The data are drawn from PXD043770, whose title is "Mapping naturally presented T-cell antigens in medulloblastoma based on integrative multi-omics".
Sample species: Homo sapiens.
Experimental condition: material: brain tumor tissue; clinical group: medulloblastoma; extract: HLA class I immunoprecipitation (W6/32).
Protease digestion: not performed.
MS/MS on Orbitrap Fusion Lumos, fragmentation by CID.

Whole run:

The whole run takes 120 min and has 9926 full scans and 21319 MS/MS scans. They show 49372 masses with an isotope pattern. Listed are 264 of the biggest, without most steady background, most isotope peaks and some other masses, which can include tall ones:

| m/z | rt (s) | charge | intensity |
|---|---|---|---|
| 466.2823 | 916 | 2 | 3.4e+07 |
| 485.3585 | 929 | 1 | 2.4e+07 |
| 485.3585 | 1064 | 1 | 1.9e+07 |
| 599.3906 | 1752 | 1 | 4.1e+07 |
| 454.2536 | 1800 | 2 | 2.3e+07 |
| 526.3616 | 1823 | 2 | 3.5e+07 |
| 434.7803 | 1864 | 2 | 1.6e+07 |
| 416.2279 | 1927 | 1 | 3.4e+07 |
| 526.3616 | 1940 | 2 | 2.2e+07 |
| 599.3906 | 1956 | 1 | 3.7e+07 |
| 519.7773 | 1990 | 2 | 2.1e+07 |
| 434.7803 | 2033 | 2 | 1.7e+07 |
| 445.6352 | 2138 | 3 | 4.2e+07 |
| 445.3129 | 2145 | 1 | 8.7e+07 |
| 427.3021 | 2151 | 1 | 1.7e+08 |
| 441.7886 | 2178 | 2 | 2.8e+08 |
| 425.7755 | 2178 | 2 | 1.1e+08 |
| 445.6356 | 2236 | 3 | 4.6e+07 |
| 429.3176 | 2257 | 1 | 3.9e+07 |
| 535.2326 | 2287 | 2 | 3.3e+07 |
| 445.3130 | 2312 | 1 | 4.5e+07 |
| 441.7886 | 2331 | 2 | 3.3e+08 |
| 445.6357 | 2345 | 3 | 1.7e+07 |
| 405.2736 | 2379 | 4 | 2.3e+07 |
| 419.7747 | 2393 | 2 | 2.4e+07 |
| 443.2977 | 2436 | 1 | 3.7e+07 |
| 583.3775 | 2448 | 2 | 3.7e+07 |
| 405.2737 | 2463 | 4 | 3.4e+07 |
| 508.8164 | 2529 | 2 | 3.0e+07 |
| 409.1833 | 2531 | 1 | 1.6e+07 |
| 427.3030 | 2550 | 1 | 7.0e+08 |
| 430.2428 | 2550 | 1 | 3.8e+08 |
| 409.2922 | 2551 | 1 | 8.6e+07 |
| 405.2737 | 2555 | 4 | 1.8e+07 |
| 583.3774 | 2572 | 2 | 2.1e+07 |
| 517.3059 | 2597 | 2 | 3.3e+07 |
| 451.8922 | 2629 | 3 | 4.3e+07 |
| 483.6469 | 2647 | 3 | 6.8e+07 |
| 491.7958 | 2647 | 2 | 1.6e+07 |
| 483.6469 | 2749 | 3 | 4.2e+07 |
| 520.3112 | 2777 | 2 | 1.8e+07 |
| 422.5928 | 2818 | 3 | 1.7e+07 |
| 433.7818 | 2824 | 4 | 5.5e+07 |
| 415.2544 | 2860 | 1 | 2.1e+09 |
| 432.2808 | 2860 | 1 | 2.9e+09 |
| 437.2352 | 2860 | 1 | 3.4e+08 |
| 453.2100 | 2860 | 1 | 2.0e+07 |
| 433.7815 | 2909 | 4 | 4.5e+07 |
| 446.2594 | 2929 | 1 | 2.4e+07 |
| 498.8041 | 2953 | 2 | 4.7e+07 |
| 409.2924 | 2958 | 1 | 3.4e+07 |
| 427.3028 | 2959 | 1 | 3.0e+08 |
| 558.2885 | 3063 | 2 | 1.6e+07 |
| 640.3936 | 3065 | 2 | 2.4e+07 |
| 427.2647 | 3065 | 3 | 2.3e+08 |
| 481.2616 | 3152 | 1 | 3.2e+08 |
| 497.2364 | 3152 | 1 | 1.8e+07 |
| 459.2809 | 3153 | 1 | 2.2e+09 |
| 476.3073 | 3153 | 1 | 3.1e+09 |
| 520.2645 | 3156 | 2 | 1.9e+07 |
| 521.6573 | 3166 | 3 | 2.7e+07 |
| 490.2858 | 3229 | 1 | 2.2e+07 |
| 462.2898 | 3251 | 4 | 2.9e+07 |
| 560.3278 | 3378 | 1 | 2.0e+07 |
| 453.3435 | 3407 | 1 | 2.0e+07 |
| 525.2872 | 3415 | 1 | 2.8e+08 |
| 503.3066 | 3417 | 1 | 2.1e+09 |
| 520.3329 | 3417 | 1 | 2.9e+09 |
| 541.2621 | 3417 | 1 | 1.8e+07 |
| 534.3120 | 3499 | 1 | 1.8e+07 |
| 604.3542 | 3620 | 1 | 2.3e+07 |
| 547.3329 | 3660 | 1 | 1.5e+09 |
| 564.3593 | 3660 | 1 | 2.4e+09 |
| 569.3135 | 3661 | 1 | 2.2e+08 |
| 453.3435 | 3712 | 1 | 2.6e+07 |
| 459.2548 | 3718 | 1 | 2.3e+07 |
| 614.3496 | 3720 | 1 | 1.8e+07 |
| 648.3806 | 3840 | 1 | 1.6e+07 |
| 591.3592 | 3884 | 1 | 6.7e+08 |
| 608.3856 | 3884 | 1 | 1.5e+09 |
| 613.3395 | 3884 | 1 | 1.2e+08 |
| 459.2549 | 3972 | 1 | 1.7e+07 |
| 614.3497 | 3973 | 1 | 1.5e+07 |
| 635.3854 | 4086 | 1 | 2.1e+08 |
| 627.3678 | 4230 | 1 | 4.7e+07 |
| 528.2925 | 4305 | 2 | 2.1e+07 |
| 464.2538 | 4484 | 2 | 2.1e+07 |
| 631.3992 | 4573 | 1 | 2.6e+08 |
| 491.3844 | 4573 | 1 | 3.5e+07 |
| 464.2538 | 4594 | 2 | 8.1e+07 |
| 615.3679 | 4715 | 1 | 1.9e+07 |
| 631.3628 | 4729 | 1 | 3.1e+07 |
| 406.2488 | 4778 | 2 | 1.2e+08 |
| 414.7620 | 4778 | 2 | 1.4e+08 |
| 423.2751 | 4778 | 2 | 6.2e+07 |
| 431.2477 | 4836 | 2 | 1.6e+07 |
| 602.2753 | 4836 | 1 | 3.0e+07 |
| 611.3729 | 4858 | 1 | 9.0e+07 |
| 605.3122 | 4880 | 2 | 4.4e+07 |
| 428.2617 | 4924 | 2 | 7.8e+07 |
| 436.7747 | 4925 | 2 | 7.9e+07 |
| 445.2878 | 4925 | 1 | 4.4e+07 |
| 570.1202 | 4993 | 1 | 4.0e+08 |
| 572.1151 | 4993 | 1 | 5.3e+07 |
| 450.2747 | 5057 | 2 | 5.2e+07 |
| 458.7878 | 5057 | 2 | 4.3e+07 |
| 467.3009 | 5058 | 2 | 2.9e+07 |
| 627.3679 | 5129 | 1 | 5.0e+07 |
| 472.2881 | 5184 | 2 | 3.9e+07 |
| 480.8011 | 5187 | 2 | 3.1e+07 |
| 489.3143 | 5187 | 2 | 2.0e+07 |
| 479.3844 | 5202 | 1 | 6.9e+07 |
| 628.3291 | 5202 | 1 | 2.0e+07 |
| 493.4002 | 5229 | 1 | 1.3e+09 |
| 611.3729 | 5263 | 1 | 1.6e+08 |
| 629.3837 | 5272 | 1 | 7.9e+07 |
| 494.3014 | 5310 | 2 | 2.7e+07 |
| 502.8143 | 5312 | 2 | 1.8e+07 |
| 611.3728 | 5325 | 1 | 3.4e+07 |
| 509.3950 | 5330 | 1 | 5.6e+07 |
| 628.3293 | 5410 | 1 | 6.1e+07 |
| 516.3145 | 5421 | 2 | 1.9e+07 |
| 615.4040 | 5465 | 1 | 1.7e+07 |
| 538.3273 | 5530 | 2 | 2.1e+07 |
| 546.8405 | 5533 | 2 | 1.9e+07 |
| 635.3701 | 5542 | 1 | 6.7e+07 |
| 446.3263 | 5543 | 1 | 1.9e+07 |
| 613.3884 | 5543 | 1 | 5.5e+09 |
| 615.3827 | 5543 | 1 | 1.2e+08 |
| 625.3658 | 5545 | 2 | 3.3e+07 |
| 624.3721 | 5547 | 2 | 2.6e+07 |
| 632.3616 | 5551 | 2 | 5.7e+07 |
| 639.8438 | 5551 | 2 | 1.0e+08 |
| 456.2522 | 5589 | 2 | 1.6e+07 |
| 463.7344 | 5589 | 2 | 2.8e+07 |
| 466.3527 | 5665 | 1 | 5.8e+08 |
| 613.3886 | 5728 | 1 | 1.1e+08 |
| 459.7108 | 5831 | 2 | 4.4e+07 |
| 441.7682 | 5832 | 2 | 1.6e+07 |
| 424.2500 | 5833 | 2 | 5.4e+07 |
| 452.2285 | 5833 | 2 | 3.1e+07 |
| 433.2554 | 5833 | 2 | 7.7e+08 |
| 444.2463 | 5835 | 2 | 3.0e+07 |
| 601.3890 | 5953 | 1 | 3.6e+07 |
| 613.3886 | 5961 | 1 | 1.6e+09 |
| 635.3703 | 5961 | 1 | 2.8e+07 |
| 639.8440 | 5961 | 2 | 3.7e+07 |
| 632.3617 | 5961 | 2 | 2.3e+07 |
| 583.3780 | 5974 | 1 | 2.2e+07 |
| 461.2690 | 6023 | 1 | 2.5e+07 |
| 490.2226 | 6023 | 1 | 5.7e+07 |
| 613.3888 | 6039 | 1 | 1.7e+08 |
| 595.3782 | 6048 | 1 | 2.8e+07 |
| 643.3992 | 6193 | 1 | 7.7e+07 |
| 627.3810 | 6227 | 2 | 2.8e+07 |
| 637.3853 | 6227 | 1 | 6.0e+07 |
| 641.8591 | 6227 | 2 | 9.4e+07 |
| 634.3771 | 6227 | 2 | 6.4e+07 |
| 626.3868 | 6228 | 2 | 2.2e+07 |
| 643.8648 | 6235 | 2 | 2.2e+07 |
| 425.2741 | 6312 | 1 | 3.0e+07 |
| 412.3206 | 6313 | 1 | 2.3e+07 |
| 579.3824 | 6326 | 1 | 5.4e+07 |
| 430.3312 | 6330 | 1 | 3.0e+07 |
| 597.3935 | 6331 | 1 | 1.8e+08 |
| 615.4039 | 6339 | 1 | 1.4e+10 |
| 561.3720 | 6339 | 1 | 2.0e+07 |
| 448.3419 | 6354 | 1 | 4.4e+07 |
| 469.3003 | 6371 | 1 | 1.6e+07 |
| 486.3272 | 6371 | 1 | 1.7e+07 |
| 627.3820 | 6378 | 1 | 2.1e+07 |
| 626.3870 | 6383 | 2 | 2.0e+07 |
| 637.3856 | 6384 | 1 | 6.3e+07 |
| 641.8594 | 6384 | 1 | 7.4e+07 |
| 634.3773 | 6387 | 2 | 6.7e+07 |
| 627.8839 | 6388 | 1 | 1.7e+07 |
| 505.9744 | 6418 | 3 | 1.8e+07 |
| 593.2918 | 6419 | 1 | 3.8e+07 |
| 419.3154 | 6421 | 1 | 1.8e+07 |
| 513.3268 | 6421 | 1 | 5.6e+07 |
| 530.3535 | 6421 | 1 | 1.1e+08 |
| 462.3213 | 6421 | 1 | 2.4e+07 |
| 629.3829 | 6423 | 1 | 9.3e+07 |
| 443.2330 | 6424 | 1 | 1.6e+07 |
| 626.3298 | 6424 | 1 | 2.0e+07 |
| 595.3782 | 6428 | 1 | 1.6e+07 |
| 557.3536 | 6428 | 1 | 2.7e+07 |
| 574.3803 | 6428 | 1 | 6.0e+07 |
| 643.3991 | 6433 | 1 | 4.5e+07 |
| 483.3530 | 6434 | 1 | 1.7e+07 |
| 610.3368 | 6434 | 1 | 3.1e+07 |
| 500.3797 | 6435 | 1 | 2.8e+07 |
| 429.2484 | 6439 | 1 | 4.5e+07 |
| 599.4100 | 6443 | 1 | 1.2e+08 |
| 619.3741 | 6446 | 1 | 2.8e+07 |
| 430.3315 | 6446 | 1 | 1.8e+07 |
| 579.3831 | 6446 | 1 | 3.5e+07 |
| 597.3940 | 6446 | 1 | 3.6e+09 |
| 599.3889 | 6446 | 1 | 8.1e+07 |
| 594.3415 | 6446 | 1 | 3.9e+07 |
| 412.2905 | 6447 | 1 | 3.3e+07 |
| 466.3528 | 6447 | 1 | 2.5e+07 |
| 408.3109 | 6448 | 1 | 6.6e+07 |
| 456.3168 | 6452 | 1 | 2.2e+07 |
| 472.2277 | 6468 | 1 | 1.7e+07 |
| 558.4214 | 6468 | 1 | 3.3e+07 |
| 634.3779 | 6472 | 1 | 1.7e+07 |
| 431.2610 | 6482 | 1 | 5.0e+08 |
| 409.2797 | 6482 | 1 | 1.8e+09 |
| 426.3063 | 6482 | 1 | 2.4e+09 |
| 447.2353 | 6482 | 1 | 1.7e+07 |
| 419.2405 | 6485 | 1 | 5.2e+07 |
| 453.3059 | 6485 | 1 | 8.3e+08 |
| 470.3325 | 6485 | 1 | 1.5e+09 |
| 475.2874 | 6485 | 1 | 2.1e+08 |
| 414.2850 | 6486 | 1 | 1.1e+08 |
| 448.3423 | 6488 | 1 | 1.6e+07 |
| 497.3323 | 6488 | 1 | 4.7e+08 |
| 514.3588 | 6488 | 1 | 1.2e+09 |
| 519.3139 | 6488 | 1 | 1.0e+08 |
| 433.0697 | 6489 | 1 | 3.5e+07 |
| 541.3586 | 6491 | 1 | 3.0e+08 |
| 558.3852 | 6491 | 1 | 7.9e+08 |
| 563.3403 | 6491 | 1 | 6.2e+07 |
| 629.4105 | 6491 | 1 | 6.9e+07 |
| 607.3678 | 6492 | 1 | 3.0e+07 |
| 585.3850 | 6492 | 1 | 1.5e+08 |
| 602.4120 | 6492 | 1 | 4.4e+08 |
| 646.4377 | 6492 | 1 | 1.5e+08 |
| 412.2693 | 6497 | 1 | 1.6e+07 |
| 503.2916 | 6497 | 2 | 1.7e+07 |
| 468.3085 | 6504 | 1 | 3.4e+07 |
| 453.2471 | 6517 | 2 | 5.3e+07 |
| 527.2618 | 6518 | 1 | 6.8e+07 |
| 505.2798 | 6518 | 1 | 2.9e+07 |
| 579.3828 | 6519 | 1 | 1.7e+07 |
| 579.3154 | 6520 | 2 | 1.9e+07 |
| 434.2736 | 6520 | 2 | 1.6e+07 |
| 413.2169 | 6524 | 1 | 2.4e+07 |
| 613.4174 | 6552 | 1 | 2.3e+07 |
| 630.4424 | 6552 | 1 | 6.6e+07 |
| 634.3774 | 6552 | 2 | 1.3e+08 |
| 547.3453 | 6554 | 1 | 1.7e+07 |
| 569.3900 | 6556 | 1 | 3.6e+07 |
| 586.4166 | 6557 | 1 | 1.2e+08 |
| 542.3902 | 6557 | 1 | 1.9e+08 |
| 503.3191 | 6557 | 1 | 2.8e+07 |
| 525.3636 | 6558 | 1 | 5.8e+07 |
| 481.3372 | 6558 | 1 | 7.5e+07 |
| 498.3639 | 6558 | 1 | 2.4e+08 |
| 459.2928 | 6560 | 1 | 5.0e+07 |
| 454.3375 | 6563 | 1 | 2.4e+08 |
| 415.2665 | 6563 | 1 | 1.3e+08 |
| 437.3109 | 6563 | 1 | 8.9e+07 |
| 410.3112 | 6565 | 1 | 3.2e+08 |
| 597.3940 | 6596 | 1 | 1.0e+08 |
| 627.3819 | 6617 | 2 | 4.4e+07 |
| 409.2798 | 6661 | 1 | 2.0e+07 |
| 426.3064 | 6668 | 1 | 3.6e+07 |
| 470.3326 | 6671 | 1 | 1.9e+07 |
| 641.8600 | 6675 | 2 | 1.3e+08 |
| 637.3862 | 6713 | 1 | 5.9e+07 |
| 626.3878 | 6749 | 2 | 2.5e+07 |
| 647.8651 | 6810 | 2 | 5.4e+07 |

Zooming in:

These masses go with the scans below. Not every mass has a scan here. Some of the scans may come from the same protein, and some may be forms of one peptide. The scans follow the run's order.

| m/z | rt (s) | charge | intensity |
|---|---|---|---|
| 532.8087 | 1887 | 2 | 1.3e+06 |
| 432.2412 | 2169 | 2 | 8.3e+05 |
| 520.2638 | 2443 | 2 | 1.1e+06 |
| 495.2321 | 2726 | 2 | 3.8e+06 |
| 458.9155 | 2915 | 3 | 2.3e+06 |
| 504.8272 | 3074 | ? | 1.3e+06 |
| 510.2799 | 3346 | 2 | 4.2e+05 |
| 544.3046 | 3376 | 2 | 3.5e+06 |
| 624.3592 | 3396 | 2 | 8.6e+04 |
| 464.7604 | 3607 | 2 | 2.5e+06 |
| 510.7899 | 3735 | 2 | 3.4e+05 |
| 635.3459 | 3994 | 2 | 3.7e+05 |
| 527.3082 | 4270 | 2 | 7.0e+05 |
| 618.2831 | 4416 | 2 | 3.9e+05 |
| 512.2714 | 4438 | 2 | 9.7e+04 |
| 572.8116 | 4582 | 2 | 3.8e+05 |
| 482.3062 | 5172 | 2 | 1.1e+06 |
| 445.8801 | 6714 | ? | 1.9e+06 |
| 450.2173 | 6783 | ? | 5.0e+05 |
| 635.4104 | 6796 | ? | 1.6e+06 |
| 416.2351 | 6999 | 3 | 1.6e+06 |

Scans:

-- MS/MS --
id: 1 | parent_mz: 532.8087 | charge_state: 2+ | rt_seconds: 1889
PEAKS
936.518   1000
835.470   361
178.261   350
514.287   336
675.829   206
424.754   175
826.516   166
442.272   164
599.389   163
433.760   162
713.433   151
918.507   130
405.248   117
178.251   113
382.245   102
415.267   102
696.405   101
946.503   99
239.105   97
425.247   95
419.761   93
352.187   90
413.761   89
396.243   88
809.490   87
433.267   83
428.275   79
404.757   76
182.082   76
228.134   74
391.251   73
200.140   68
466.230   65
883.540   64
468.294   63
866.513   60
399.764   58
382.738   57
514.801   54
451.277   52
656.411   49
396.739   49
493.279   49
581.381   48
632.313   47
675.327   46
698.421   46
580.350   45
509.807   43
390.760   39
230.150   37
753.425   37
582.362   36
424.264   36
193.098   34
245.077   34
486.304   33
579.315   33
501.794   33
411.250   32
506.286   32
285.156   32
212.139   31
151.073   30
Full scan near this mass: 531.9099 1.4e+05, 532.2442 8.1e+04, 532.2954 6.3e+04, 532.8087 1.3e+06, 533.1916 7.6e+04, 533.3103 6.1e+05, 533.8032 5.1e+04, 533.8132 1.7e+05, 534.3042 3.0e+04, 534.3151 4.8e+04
Best match: KTGKALNLGY, 99%
Source protein: Collagen alpha-3(VI) chain (COL6A3, P12111)
Explained peaks: 182.082 -> y1 | 200.140 -> int KA | 212.139 -> b2-H2O | 228.134 -> int LN | 230.150 -> b2 | 239.105 -> y2 | 285.156 -> int NLG | 352.187 -> y3 | 404.757 -> b8-H2O++ | 405.248 -> b8-NH3++ | 413.761 -> b8++ | 415.267 -> b4 | 433.267 -> b9-H2O++ | 433.760 -> b9-NH3++ | 442.272 -> b9++ | 466.230 -> y4 | 468.294 -> b5-H2O | 486.304 -> b5 | 579.315 -> y5 | 581.381 -> b6-H2O | 582.362 -> b6-NH3 | 599.389 -> b6 | 696.405 -> b7-NH3 | 713.433 -> b7 | 809.490 -> b8-NH3 | 826.516 -> b8 | 835.470 -> y8 | 866.513 -> b9-NH3 | 883.540 -> b9 | 918.507 -> y9-H2O | 936.518 -> y9

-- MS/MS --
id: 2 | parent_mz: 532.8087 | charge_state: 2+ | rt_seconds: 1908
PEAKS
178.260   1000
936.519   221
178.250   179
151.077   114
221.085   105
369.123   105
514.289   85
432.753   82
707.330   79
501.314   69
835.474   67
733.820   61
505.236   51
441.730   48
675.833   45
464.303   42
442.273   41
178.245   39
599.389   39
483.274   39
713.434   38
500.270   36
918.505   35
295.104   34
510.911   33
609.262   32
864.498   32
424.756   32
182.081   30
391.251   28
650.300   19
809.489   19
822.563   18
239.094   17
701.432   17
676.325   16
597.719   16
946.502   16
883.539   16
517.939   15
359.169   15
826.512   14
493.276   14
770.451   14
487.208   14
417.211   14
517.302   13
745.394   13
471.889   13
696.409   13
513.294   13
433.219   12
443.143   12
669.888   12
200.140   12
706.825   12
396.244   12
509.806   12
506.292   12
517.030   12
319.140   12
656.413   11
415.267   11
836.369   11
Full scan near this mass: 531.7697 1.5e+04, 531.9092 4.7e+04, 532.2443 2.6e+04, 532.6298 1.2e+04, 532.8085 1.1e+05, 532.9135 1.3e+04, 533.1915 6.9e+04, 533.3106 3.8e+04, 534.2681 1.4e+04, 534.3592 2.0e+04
Same precursor as scan 1 and at about the same time. Shared peaks include scan 1's b6, b7, b8, b9, b9++, y1, y8 and y9.
Best match: KTGKALNLGY, 99%
Source protein: Collagen alpha-3(VI) chain (COL6A3, P12111)
Explained peaks: 182.081 -> y1 | 415.267 -> b4 | 442.273 -> b9++ | 599.389 -> b6 | 696.409 -> b7-NH3 | 713.434 -> b7 | 809.489 -> b8-NH3 | 826.512 -> b8 | 835.474 -> y8 | 883.539 -> b9 | 918.505 -> y9-H2O | 936.519 -> y9

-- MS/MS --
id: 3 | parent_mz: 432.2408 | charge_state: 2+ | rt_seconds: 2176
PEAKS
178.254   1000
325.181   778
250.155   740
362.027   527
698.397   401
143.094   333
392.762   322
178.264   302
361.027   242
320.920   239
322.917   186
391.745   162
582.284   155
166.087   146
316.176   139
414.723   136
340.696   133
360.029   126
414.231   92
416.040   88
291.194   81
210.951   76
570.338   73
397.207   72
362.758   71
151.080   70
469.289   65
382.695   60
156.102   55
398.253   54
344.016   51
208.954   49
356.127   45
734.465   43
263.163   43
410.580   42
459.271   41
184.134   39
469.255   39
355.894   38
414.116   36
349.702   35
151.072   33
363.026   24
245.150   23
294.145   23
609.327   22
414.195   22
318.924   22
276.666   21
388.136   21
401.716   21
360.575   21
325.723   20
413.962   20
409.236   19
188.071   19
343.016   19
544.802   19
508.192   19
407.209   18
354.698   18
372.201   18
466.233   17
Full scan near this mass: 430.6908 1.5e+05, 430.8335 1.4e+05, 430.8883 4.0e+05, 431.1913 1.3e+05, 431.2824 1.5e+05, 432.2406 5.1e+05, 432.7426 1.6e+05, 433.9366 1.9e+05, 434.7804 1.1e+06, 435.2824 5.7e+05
Best match: RAGIATQF, 90%
Source protein: Zinc finger protein 148 (ZNF148, Q9UQR1)
Explained peaks: 166.087 -> y1 | 276.666 -> b6-H2O++ | 294.145 -> y2 | 340.696 -> b7-H2O++ | 349.702 -> b7++ | 398.253 -> b4 | 466.233 -> y4 | 469.289 -> b5 | 570.338 -> b6 | 698.397 -> b7

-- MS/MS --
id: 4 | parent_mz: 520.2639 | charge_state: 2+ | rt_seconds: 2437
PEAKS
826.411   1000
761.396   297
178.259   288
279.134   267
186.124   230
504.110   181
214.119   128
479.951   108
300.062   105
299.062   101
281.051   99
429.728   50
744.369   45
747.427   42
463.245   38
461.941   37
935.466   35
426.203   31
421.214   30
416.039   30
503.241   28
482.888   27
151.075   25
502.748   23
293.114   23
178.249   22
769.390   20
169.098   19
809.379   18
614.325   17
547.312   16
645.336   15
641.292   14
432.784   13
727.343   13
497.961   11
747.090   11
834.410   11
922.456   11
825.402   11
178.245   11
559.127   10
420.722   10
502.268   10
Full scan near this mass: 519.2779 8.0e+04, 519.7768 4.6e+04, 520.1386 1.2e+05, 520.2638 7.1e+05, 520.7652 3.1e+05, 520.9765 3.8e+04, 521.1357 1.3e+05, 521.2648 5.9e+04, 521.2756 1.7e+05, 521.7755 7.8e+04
Best match: NVGKTNFPY, 99%
Source protein: Collagen alpha-3(VI) chain (COL6A3, P12111)
Explained peaks: 186.124 -> a2 | 214.119 -> b2 | 279.134 -> y2 | 420.722 -> b8-H2O++ | 421.214 -> b8-NH3++ | 426.203 -> y3 | 429.728 -> b8++ | 463.245 -> y8++ | 614.325 -> b6 | 641.292 -> y5 | 744.369 -> b7-NH3 | 761.396 -> b7 | 769.390 -> y6 | 809.379 -> y7-NH3 | 826.411 -> y7

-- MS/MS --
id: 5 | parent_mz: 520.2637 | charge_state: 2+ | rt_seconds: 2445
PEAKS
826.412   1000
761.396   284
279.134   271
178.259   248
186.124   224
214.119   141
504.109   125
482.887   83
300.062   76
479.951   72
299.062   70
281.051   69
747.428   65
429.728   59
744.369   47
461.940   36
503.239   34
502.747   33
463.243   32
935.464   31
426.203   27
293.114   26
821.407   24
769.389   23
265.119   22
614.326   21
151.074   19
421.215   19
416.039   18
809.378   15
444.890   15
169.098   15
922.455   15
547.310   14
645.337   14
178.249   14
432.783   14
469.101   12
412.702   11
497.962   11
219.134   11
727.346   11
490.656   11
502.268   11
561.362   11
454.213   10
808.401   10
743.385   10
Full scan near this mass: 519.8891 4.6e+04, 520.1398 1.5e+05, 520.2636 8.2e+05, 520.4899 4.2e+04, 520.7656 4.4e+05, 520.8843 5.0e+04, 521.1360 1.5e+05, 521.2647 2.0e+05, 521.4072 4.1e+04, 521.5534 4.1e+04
Same precursor as scan 4 and at about the same time. Shared peaks include that scan's b6, b7, b8++, y2, y3, y6, y7 and y8++.
Best match: NVGKTNFPY, 99%
Source protein: Collagen alpha-3(VI) chain (COL6A3, P12111)
Explained peaks: 186.124 -> a2 | 214.119 -> b2 | 279.134 -> y2 | 421.215 -> b8-NH3++ | 426.203 -> y3 | 429.728 -> b8++ | 463.243 -> y8++ | 614.326 -> b6 | 743.385 -> b7-H2O | 744.369 -> b7-NH3 | 761.396 -> b7 | 769.389 -> y6 | 808.401 -> y7-H2O | 809.378 -> y7-NH3 | 826.412 -> y7

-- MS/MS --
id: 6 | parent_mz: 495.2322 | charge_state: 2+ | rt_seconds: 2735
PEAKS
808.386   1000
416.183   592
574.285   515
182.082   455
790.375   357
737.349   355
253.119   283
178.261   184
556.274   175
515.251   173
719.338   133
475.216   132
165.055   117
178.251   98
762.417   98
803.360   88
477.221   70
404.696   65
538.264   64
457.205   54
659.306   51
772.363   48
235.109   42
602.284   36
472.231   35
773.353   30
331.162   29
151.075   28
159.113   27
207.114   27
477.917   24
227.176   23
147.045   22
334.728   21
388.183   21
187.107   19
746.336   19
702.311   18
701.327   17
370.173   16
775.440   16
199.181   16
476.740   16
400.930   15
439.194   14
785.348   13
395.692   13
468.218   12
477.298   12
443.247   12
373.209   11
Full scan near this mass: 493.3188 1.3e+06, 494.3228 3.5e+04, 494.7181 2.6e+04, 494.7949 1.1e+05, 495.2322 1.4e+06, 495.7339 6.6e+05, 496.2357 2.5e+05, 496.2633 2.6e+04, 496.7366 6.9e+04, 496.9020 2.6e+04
Best match: SVGSGSVYAY, 99%
Source protein: Proteasome subunit beta type-5 (PSMB5, P28074)
Explained peaks: 159.113 -> a2 | 182.082 -> y1 | 187.107 -> b2 | 235.109 -> y2-H2O | 253.119 -> y2 | 331.162 -> b4 | 370.173 -> b5-H2O | 388.183 -> b5 | 416.183 -> y3 | 457.205 -> b6-H2O | 475.216 -> b6 | 515.251 -> y4 | 556.274 -> b7-H2O | 574.285 -> b7 | 602.284 -> y5 | 659.306 -> y6 | 719.338 -> b8-H2O | 737.349 -> b8 | 746.336 -> y7 | 785.348 -> y8-H2O | 790.375 -> b9-H2O | 803.360 -> y8 | 808.386 -> b9

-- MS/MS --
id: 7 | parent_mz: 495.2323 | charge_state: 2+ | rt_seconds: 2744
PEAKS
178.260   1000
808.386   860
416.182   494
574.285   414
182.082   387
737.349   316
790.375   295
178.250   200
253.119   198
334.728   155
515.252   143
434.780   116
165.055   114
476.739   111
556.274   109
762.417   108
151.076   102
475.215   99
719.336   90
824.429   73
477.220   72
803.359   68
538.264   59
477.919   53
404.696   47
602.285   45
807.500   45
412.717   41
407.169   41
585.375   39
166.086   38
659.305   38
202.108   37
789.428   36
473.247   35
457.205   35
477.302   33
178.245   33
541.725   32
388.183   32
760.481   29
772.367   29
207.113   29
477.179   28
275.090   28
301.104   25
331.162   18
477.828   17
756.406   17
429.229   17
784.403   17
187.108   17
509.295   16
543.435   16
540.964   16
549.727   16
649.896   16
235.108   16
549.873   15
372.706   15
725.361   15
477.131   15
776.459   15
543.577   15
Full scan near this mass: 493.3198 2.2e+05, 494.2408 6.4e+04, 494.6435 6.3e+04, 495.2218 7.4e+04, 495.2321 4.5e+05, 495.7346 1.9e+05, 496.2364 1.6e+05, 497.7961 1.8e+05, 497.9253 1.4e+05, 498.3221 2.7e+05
The same precursor as scan 6 and at about the same time. The peaks in common include that scan's b9, y1, y2, y3, y4, y5, y6 and y8.
Best match: SVGSGSVYAY, 99%
Source protein: Proteasome subunit beta type-5 (PSMB5, P28074)
Explained peaks: 182.082 -> y1 | 187.108 -> b2 | 235.108 -> y2-H2O | 253.119 -> y2 | 331.162 -> b4 | 388.183 -> b5 | 416.182 -> y3 | 457.205 -> b6-H2O | 475.215 -> b6 | 515.252 -> y4 | 556.274 -> b7-H2O | 574.285 -> b7 | 602.285 -> y5 | 659.305 -> y6 | 719.336 -> b8-H2O | 737.349 -> b8 | 790.375 -> b9-H2O | 803.359 -> y8 | 808.386 -> b9

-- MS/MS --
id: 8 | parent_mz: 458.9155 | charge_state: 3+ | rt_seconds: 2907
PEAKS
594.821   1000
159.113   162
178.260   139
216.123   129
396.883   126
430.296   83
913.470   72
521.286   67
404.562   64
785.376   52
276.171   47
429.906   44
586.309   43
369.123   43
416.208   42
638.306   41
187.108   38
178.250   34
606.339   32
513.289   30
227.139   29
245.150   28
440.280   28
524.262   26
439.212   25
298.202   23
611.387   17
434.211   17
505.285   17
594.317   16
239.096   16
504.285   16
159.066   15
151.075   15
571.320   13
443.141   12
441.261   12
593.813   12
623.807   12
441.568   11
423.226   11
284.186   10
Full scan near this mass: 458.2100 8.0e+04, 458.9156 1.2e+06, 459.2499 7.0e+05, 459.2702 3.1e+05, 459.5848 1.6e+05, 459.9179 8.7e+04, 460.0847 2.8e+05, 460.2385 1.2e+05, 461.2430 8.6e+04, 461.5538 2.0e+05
Best match: SVFKKFNWRY, 99%
Source protein: SWI/SNF-related matrix-associated actin-dependent regulator of chromatin subfamily A member 5 (SMARCA5, O60264)
Explained peaks: 159.113 -> a2 | 187.108 -> b2 | 276.171 -> int FK | 396.883 -> y8+++ | 429.906 -> y9+++ | 521.286 -> y7++ | 524.262 -> y3 | 586.309 -> y8-NH3++ | 594.821 -> y8++ | 638.306 -> y4 | 785.376 -> y5 | 913.470 -> y6

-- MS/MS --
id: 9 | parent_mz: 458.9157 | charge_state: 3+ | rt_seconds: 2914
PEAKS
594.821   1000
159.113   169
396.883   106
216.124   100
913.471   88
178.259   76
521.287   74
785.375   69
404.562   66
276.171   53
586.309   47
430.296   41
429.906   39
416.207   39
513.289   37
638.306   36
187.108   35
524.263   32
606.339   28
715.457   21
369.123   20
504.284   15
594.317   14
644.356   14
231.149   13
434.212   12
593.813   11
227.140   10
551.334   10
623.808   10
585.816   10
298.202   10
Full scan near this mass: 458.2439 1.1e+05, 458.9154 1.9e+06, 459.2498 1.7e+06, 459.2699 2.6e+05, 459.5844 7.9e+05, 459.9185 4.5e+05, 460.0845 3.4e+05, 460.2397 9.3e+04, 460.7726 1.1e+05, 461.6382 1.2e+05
The same precursor as scan 8 and at about the same time. Shared peaks include scan 8's y3, y4, y5, y6, y7++, y8++, y8+++ and y9+++.
Best match: SVFKKFNWRY, 99%
Source protein: SWI/SNF-related matrix-associated actin-dependent regulator of chromatin subfamily A member 5 (SMARCA5, O60264)
Explained peaks: 159.113 -> a2 | 187.108 -> b2 | 276.171 -> int FK | 396.883 -> y8+++ | 429.906 -> y9+++ | 521.287 -> y7++ | 524.263 -> y3 | 551.334 -> int FKKF | 586.309 -> y8-NH3++ | 594.821 -> y8++ | 638.306 -> y4 | 644.356 -> y9++ | 785.375 -> y5 | 913.471 -> y6

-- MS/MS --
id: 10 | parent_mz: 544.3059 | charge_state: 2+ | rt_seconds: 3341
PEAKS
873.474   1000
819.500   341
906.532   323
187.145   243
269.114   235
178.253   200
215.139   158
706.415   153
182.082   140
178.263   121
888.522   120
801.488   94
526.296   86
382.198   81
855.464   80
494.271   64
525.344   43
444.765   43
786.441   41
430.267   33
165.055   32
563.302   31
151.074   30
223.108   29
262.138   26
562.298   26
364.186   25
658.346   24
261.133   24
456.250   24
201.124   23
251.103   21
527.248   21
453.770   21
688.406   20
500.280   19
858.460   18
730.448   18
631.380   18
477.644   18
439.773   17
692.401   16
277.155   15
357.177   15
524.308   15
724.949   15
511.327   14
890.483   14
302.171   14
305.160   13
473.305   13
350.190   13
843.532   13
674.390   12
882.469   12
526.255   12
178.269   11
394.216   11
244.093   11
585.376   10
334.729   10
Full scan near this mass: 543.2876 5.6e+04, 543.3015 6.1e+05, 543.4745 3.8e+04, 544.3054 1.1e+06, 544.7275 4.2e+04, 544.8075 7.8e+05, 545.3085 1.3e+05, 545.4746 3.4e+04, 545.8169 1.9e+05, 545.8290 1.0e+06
Best match: TLSKIYLSY, 99%
Source protein: Vacuolar protein sorting-associated protein 52 homolog (VPS52, Q8N1B4)
Explained peaks: 182.082 -> y1 | 187.145 -> a2 | 201.124 -> int LS | 215.139 -> b2 | 251.103 -> y2-H2O | 269.114 -> y2 | 277.155 -> int IY | 302.171 -> b3 | 364.186 -> y3-H2O | 382.198 -> y3 | 430.267 -> b4 | 444.765 -> b8-H2O++ | 453.770 -> b8++ | 525.344 -> b5-H2O | 527.248 -> y4-H2O | 658.346 -> y5 | 688.406 -> b6-H2O | 706.415 -> b6 | 786.441 -> y6 | 801.488 -> b7-H2O | 819.500 -> b7 | 855.464 -> y7-H2O | 873.474 -> y7 | 888.522 -> b8-H2O | 906.532 -> b8

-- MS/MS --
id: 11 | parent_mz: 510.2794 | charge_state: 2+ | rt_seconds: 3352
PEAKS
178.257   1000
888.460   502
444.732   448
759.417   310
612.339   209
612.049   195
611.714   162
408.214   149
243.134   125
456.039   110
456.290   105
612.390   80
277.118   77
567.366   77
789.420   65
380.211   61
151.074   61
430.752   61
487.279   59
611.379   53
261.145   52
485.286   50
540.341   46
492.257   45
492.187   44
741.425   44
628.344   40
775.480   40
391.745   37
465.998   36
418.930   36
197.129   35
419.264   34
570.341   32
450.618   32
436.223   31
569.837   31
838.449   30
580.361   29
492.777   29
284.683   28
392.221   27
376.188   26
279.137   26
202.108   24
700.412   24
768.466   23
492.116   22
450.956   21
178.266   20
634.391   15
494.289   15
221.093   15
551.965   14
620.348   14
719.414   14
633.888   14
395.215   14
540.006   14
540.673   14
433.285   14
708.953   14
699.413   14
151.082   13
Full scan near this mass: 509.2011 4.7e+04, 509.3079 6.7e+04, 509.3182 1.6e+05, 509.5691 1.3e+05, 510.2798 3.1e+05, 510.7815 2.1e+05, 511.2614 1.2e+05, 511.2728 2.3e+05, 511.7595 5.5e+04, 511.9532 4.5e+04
Best match: REVQVFEI, 90%
Source protein: Collagen alpha-3(VI) chain (COL6A3, P12111)
Explained peaks: 243.134 -> y2-H2O | 261.145 -> y2 | 376.188 -> int VFE | 380.211 -> b6++ | 408.214 -> y3 | 436.223 -> b7-NH3++ | 444.732 -> b7++ | 759.417 -> b6 | 888.460 -> b7

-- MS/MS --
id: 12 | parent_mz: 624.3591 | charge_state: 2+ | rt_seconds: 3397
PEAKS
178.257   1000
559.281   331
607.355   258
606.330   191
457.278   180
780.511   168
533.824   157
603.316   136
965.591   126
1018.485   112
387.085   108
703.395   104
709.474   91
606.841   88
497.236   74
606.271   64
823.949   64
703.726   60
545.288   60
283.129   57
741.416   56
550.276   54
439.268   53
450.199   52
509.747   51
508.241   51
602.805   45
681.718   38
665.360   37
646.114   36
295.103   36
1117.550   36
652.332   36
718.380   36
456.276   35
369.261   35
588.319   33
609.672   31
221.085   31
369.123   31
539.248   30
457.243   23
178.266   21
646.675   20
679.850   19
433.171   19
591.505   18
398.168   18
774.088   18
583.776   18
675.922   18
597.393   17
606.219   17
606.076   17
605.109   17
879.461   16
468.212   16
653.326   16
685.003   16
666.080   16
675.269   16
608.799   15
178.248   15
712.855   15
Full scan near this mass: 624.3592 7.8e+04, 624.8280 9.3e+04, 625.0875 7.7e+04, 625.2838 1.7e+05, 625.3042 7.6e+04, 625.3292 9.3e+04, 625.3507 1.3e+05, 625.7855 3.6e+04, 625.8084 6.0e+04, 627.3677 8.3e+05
Best match: RVIGGLLAGQTY, 99%
Source protein: Collagen alpha-3(VI) chain (COL6A3, P12111)
Explained peaks: 283.129 -> y2 | 369.261 -> b3 | 450.199 -> y4-H2O | 468.212 -> y4 | 533.824 -> b11++ | 539.248 -> y5 | 652.332 -> y6 | 709.474 -> b7 | 780.511 -> b8 | 879.461 -> y9 | 965.591 -> b10

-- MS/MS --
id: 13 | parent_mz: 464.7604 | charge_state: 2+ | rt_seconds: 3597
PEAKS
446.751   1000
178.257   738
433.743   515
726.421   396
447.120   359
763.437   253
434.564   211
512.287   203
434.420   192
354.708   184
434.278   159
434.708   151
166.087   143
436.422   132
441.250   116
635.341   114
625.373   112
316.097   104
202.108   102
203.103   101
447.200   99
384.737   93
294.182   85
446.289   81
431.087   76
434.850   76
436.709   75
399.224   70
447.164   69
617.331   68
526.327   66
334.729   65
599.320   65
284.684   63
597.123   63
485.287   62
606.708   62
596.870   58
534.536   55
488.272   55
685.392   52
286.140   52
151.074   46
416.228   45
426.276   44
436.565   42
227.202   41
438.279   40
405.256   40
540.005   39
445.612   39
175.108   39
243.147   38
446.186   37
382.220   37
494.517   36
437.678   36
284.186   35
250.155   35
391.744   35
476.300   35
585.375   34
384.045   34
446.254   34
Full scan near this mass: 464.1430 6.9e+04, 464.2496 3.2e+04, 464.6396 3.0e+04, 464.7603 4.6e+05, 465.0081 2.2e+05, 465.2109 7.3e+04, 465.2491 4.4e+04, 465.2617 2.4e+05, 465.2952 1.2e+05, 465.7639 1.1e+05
Best match: TTTLAFKF, 99%
Source protein: Proteasome subunit beta type-5 (PSMB5, P28074) (or a close relative)
Explained peaks: 166.087 -> y1 | 175.108 -> a2 | 203.103 -> b2 | 286.140 -> b3-H2O | 294.182 -> y2 | 354.708 -> y6-H2O++ | 382.220 -> b7++ | 399.224 -> b4-H2O | 441.250 -> y3 | 488.272 -> b5 | 512.287 -> y4 | 617.331 -> b6-H2O | 625.373 -> y5 | 635.341 -> b6 | 726.421 -> y6 | 763.437 -> b7

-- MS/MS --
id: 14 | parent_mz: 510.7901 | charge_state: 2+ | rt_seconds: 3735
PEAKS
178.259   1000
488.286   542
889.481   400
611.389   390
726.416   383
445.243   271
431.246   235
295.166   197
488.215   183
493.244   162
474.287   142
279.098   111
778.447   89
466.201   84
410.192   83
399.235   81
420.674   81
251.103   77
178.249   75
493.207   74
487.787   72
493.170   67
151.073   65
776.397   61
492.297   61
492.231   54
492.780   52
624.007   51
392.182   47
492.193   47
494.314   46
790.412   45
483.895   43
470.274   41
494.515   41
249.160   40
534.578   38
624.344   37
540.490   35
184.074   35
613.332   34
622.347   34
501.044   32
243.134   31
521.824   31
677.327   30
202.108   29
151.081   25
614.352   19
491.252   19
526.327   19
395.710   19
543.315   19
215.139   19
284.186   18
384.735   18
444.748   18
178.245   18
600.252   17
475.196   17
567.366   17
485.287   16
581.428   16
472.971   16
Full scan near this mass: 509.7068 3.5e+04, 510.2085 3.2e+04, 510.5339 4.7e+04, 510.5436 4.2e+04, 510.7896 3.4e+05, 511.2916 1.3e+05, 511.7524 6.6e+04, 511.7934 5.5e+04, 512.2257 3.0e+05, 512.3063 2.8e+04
Best match: IERLVDYL, 99%
Source protein: Collagen alpha-3(VI) chain (COL6A3, P12111)
Explained peaks: 215.139 -> a2 | 243.134 -> b2 | 295.166 -> y2 | 392.182 -> y3-H2O | 399.235 -> b3 | 410.192 -> y3 | 445.243 -> b7++ | 491.252 -> y4-H2O | 494.314 -> b4-H2O | 611.389 -> b5 | 622.347 -> y5 | 726.416 -> b6 | 778.447 -> y6 | 889.481 -> b7

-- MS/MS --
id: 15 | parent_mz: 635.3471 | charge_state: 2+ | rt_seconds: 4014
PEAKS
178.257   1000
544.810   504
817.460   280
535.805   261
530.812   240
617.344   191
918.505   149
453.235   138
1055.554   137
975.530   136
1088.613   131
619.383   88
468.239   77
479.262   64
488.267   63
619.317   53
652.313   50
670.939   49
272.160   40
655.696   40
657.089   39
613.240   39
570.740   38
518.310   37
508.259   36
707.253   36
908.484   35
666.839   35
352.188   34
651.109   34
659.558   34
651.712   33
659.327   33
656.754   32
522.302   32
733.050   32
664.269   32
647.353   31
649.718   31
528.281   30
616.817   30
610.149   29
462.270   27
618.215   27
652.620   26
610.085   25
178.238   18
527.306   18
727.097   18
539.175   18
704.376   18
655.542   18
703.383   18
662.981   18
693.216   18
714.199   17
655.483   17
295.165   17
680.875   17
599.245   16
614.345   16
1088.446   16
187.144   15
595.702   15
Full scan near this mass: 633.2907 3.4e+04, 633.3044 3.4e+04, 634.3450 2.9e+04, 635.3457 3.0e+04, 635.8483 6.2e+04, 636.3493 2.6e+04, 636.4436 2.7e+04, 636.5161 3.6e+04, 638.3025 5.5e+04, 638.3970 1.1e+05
Best match: TLFREGITGLY, 99%
Source protein: Mitochondrial carnitine/acylcarnitine carrier protein (SLC25A20, O43772)
Explained peaks: 187.144 -> a2 | 272.160 -> int GIT | 295.165 -> y2 | 352.188 -> y3 | 453.235 -> y4 | 479.262 -> b9-H2O++ | 488.267 -> b9++ | 518.310 -> b4 | 528.281 -> y9++ | 535.805 -> b10-H2O++ | 544.810 -> b10++ | 647.353 -> b5 | 704.376 -> b6 | 817.460 -> b7 | 908.484 -> y8 | 918.505 -> b8 | 975.530 -> b9 | 1055.554 -> y9 | 1088.613 -> b10

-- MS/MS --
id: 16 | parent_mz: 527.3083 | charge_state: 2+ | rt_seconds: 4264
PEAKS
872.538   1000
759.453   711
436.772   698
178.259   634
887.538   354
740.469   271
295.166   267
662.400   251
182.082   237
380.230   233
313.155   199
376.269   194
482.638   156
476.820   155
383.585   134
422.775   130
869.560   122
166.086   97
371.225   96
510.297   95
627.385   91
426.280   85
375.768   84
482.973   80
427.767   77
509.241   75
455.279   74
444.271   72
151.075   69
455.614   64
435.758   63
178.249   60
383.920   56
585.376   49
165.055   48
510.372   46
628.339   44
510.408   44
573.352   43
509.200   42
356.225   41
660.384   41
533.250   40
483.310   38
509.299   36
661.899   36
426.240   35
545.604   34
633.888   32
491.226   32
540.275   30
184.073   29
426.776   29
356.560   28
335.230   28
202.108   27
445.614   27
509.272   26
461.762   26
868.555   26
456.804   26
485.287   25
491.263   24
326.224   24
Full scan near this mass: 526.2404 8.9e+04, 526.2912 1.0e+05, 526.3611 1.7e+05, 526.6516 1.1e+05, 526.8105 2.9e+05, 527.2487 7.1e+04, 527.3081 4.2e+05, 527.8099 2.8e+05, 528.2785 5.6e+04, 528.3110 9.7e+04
Best match: RIGVFSVLY, 99%
Source protein: Frizzled-2 (FZD2, Q14332) (or a close relative)
Explained peaks: 182.082 -> y1 | 295.166 -> y2 | 371.225 -> b7-H2O++ | 380.230 -> b7++ | 426.280 -> b4 | 427.767 -> b8-H2O++ | 436.772 -> b8++ | 573.352 -> b5 | 628.339 -> y5 | 660.384 -> b6 | 759.453 -> b7 | 872.538 -> b8

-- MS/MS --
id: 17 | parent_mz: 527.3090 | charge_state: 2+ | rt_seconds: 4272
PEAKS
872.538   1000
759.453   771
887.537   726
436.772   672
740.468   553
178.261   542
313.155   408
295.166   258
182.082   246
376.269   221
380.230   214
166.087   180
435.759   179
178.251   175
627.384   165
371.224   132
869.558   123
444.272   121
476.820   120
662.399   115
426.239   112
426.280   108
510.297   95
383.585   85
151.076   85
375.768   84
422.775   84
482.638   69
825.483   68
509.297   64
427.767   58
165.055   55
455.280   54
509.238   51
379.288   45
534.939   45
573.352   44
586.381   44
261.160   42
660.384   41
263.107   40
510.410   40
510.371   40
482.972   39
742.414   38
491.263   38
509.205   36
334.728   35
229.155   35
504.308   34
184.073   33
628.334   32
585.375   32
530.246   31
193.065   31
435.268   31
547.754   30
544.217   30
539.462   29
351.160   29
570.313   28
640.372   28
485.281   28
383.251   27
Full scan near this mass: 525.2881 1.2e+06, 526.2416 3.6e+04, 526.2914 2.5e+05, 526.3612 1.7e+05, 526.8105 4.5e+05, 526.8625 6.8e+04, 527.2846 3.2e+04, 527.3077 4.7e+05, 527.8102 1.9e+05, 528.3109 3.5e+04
The same precursor as scan 16 and at about the same time. The peaks in common include scan 16's b6, b7, b7++, b8, b8++, y1, y2 and y5.
Best match: RIGVFSVLY, 99%
Source protein: Frizzled-2 (FZD2, Q14332) (or a close relative)
Explained peaks: 182.082 -> y1 | 295.166 -> y2 | 371.224 -> b7-H2O++ | 380.230 -> b7++ | 426.280 -> b4 | 427.767 -> b8-H2O++ | 436.772 -> b8++ | 573.352 -> b5 | 628.334 -> y5 | 660.384 -> b6 | 759.453 -> b7 | 872.538 -> b8

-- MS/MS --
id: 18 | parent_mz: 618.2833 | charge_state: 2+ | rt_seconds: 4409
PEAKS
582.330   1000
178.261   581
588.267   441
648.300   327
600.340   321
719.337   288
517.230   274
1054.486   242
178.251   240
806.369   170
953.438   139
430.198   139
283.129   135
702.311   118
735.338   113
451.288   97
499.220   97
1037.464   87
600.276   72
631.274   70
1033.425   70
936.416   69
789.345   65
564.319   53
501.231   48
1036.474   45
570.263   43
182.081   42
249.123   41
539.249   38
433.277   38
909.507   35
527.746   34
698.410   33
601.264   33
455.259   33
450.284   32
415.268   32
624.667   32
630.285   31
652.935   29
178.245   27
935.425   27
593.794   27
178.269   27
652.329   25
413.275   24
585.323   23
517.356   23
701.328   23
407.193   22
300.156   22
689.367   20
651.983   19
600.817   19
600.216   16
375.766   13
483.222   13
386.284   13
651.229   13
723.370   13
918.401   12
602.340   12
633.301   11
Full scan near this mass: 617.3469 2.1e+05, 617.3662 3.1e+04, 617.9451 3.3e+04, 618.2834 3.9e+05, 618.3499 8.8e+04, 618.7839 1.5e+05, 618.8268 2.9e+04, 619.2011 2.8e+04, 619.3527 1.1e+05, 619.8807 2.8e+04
Best match: AIDSNFASFTY, 99%
Source protein: cGMP-dependent 3',5'-cyclic phosphodiesterase (PDE2A, O00408)
Explained peaks: 182.081 -> y1 | 249.123 -> int FT | 283.129 -> y2 | 300.156 -> b3 | 407.193 -> int ASFT | 430.198 -> y3 | 483.222 -> b5-H2O | 499.220 -> y4-H2O | 501.231 -> b5 | 517.230 -> y4 | 570.263 -> y5-H2O | 588.267 -> y5 | 630.285 -> b6-H2O | 631.274 -> b6-NH3 | 648.300 -> b6 | 701.328 -> b7-H2O | 702.311 -> b7-NH3 | 719.337 -> b7 | 735.338 -> y6 | 789.345 -> b8-NH3 | 806.369 -> b8 | 918.401 -> y8-H2O | 935.425 -> b9-H2O | 936.416 -> y8 | 953.438 -> b9 | 1033.425 -> y9-H2O | 1036.474 -> b10-H2O | 1037.464 -> b10-NH3 | 1054.486 -> b10

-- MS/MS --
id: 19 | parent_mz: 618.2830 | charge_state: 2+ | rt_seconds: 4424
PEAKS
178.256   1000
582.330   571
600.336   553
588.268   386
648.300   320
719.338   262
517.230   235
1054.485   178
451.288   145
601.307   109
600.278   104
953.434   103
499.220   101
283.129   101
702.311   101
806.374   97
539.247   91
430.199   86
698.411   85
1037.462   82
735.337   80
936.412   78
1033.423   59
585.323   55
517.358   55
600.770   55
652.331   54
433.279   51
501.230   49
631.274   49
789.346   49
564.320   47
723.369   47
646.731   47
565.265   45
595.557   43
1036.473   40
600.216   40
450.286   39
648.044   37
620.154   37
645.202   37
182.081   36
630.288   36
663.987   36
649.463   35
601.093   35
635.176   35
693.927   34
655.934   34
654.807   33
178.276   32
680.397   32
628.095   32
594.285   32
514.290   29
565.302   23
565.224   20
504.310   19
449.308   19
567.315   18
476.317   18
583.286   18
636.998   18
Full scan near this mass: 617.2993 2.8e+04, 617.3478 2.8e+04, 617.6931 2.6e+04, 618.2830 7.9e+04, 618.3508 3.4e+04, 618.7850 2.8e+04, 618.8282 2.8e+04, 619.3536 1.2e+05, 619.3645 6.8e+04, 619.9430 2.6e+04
The same precursor as scan 18 and at about the same time. The peaks in common include that scan's b10, y1, y2, y3, y4, y5, y6 and y8.
Best match: AIDSNFASFTY, 99%
Source protein: cGMP-dependent 3',5'-cyclic phosphodiesterase (PDE2A, O00408)
Explained peaks: 182.081 -> y1 | 283.129 -> y2 | 430.199 -> y3 | 499.220 -> y4-H2O | 501.230 -> b5 | 517.230 -> y4 | 588.268 -> y5 | 630.288 -> b6-H2O | 631.274 -> b6-NH3 | 648.300 -> b6 | 702.311 -> b7-NH3 | 719.338 -> b7 | 735.337 -> y6 | 789.346 -> b8-NH3 | 806.374 -> b8 | 936.412 -> y8 | 953.434 -> b9 | 1033.423 -> y9-H2O | 1036.473 -> b10-H2O | 1037.462 -> b10-NH3 | 1054.485 -> b10

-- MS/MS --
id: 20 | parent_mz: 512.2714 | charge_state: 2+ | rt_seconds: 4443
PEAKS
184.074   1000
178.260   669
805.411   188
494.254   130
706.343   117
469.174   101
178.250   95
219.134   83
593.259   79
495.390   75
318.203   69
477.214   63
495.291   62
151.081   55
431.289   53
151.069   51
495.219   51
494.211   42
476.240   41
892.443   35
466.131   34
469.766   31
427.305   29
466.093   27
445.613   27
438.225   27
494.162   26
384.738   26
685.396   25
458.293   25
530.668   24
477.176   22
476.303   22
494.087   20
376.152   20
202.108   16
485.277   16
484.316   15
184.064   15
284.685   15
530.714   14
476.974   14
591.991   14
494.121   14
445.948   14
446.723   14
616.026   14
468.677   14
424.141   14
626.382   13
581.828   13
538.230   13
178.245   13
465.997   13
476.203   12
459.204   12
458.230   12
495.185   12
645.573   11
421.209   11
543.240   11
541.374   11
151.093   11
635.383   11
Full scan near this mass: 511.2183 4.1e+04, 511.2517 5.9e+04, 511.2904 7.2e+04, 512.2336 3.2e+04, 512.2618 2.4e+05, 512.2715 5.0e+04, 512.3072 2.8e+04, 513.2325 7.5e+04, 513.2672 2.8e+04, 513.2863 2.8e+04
Best match: AEFSSALVSI, 80%; else GDTATFLVSL, 5%
Source protein: Vacuolar protein sorting-associated protein 52 homolog (VPS52, Q8N1B4), if the peptide is right
Explained peaks (first sequence): 219.134 -> y2 | 318.203 -> y3 | 431.289 -> y4 | 484.316 -> y5-H2O | 593.259 -> b6 | 706.343 -> b7 | 805.411 -> b8 | 892.443 -> b9

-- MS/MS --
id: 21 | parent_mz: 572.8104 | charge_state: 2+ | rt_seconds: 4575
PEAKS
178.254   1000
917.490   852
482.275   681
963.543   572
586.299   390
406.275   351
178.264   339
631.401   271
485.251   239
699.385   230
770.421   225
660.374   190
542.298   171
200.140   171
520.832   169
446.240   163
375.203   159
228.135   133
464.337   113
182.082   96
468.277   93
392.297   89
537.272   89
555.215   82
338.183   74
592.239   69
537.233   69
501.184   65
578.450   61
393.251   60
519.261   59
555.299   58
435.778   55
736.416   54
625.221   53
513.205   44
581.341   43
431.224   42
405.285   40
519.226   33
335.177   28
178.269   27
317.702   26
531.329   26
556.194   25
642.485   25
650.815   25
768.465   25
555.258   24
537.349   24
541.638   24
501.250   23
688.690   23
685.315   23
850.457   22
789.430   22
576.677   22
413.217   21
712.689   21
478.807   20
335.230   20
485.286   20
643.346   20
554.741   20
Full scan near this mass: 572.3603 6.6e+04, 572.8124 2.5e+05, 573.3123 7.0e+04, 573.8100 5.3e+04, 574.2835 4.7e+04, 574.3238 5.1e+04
Best match: NIFAITFRY, 99%
Source protein: E3 ubiquitin-protein ligase UBR2 (UBR2, Q8IWV8)
Explained peaks: 182.082 -> y1 | 200.140 -> a2 | 228.135 -> b2 | 338.183 -> y2 | 375.203 -> b3 | 446.240 -> b4 | 482.275 -> b8++ | 485.251 -> y3 | 542.298 -> b5-NH3 | 586.299 -> y4 | 643.346 -> b6-NH3 | 660.374 -> b6 | 699.385 -> y5 | 770.421 -> y6 | 789.430 -> b7-H2O | 917.490 -> y7 | 963.543 -> b8

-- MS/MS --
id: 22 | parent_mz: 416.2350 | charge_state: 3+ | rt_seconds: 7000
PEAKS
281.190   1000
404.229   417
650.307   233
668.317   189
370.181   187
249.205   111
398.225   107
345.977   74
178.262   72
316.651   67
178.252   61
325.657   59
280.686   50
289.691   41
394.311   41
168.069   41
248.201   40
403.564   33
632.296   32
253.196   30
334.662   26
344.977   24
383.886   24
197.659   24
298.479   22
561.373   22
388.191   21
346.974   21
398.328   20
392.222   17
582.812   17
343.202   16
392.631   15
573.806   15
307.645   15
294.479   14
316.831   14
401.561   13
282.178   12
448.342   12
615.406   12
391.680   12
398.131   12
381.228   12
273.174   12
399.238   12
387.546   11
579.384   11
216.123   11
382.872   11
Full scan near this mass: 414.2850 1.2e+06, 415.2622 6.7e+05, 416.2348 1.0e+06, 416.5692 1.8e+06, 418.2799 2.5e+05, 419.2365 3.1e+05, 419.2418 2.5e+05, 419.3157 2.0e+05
Best match: no confident match

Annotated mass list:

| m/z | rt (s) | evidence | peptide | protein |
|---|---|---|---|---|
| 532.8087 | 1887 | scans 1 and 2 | KTGKALNLGY | COL6A3 |
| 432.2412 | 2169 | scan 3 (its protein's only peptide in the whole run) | RAGIATQF | ZNF148 (rests on one peptide) |
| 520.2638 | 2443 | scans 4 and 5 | NVGKTNFPY | COL6A3 |
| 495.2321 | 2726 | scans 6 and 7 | SVGSGSVYAY | PSMB5 |
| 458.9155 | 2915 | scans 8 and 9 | SVFKKFNWRY | SMARCA5 |
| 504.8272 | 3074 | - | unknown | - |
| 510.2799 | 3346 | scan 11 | REVQVFEI | COL6A3 |
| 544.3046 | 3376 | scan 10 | TLSKIYLSY | VPS52 |
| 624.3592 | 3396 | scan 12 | RVIGGLLAGQTY | COL6A3 |
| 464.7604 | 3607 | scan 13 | TTTLAFKF | PSMB5 (or a close relative) |
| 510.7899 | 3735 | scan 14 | IERLVDYL | COL6A3 |
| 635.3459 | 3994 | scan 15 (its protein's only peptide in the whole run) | TLFREGITGLY | SLC25A20 (rests on one peptide) |
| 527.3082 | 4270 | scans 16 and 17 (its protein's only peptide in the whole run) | RIGVFSVLY | FZD2 (or a close relative) (rests on one peptide) |
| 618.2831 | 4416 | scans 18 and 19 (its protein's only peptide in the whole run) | AIDSNFASFTY | PDE2A (rests on one peptide) |
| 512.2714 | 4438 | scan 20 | AEFSSALVSI (uncertain) | VPS52, if the peptide is right |
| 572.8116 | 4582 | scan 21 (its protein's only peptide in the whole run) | NIFAITFRY | UBR2 (rests on one peptide) |
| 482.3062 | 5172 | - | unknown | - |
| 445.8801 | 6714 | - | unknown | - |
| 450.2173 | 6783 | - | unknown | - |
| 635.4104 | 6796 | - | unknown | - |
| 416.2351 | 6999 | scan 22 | unknown | - |

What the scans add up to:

- Scans 1, 2, 4, 5, 11, 12 and 14: 5 peptides of Collagen alpha-3(VI) chain (COL6A3, P12111). These scans cover residues 649-657, 909-918, 1255-1262, 2993-3000 and 3043-3054 of its 3177 residues.
- Scans 6, 7 and 13: 2 peptides of Proteasome subunit beta type-5 (PSMB5, P28074). These scans cover residues 60-67 and 186-195 of its 263 residues. 1 of the peptides could also come from a close relative.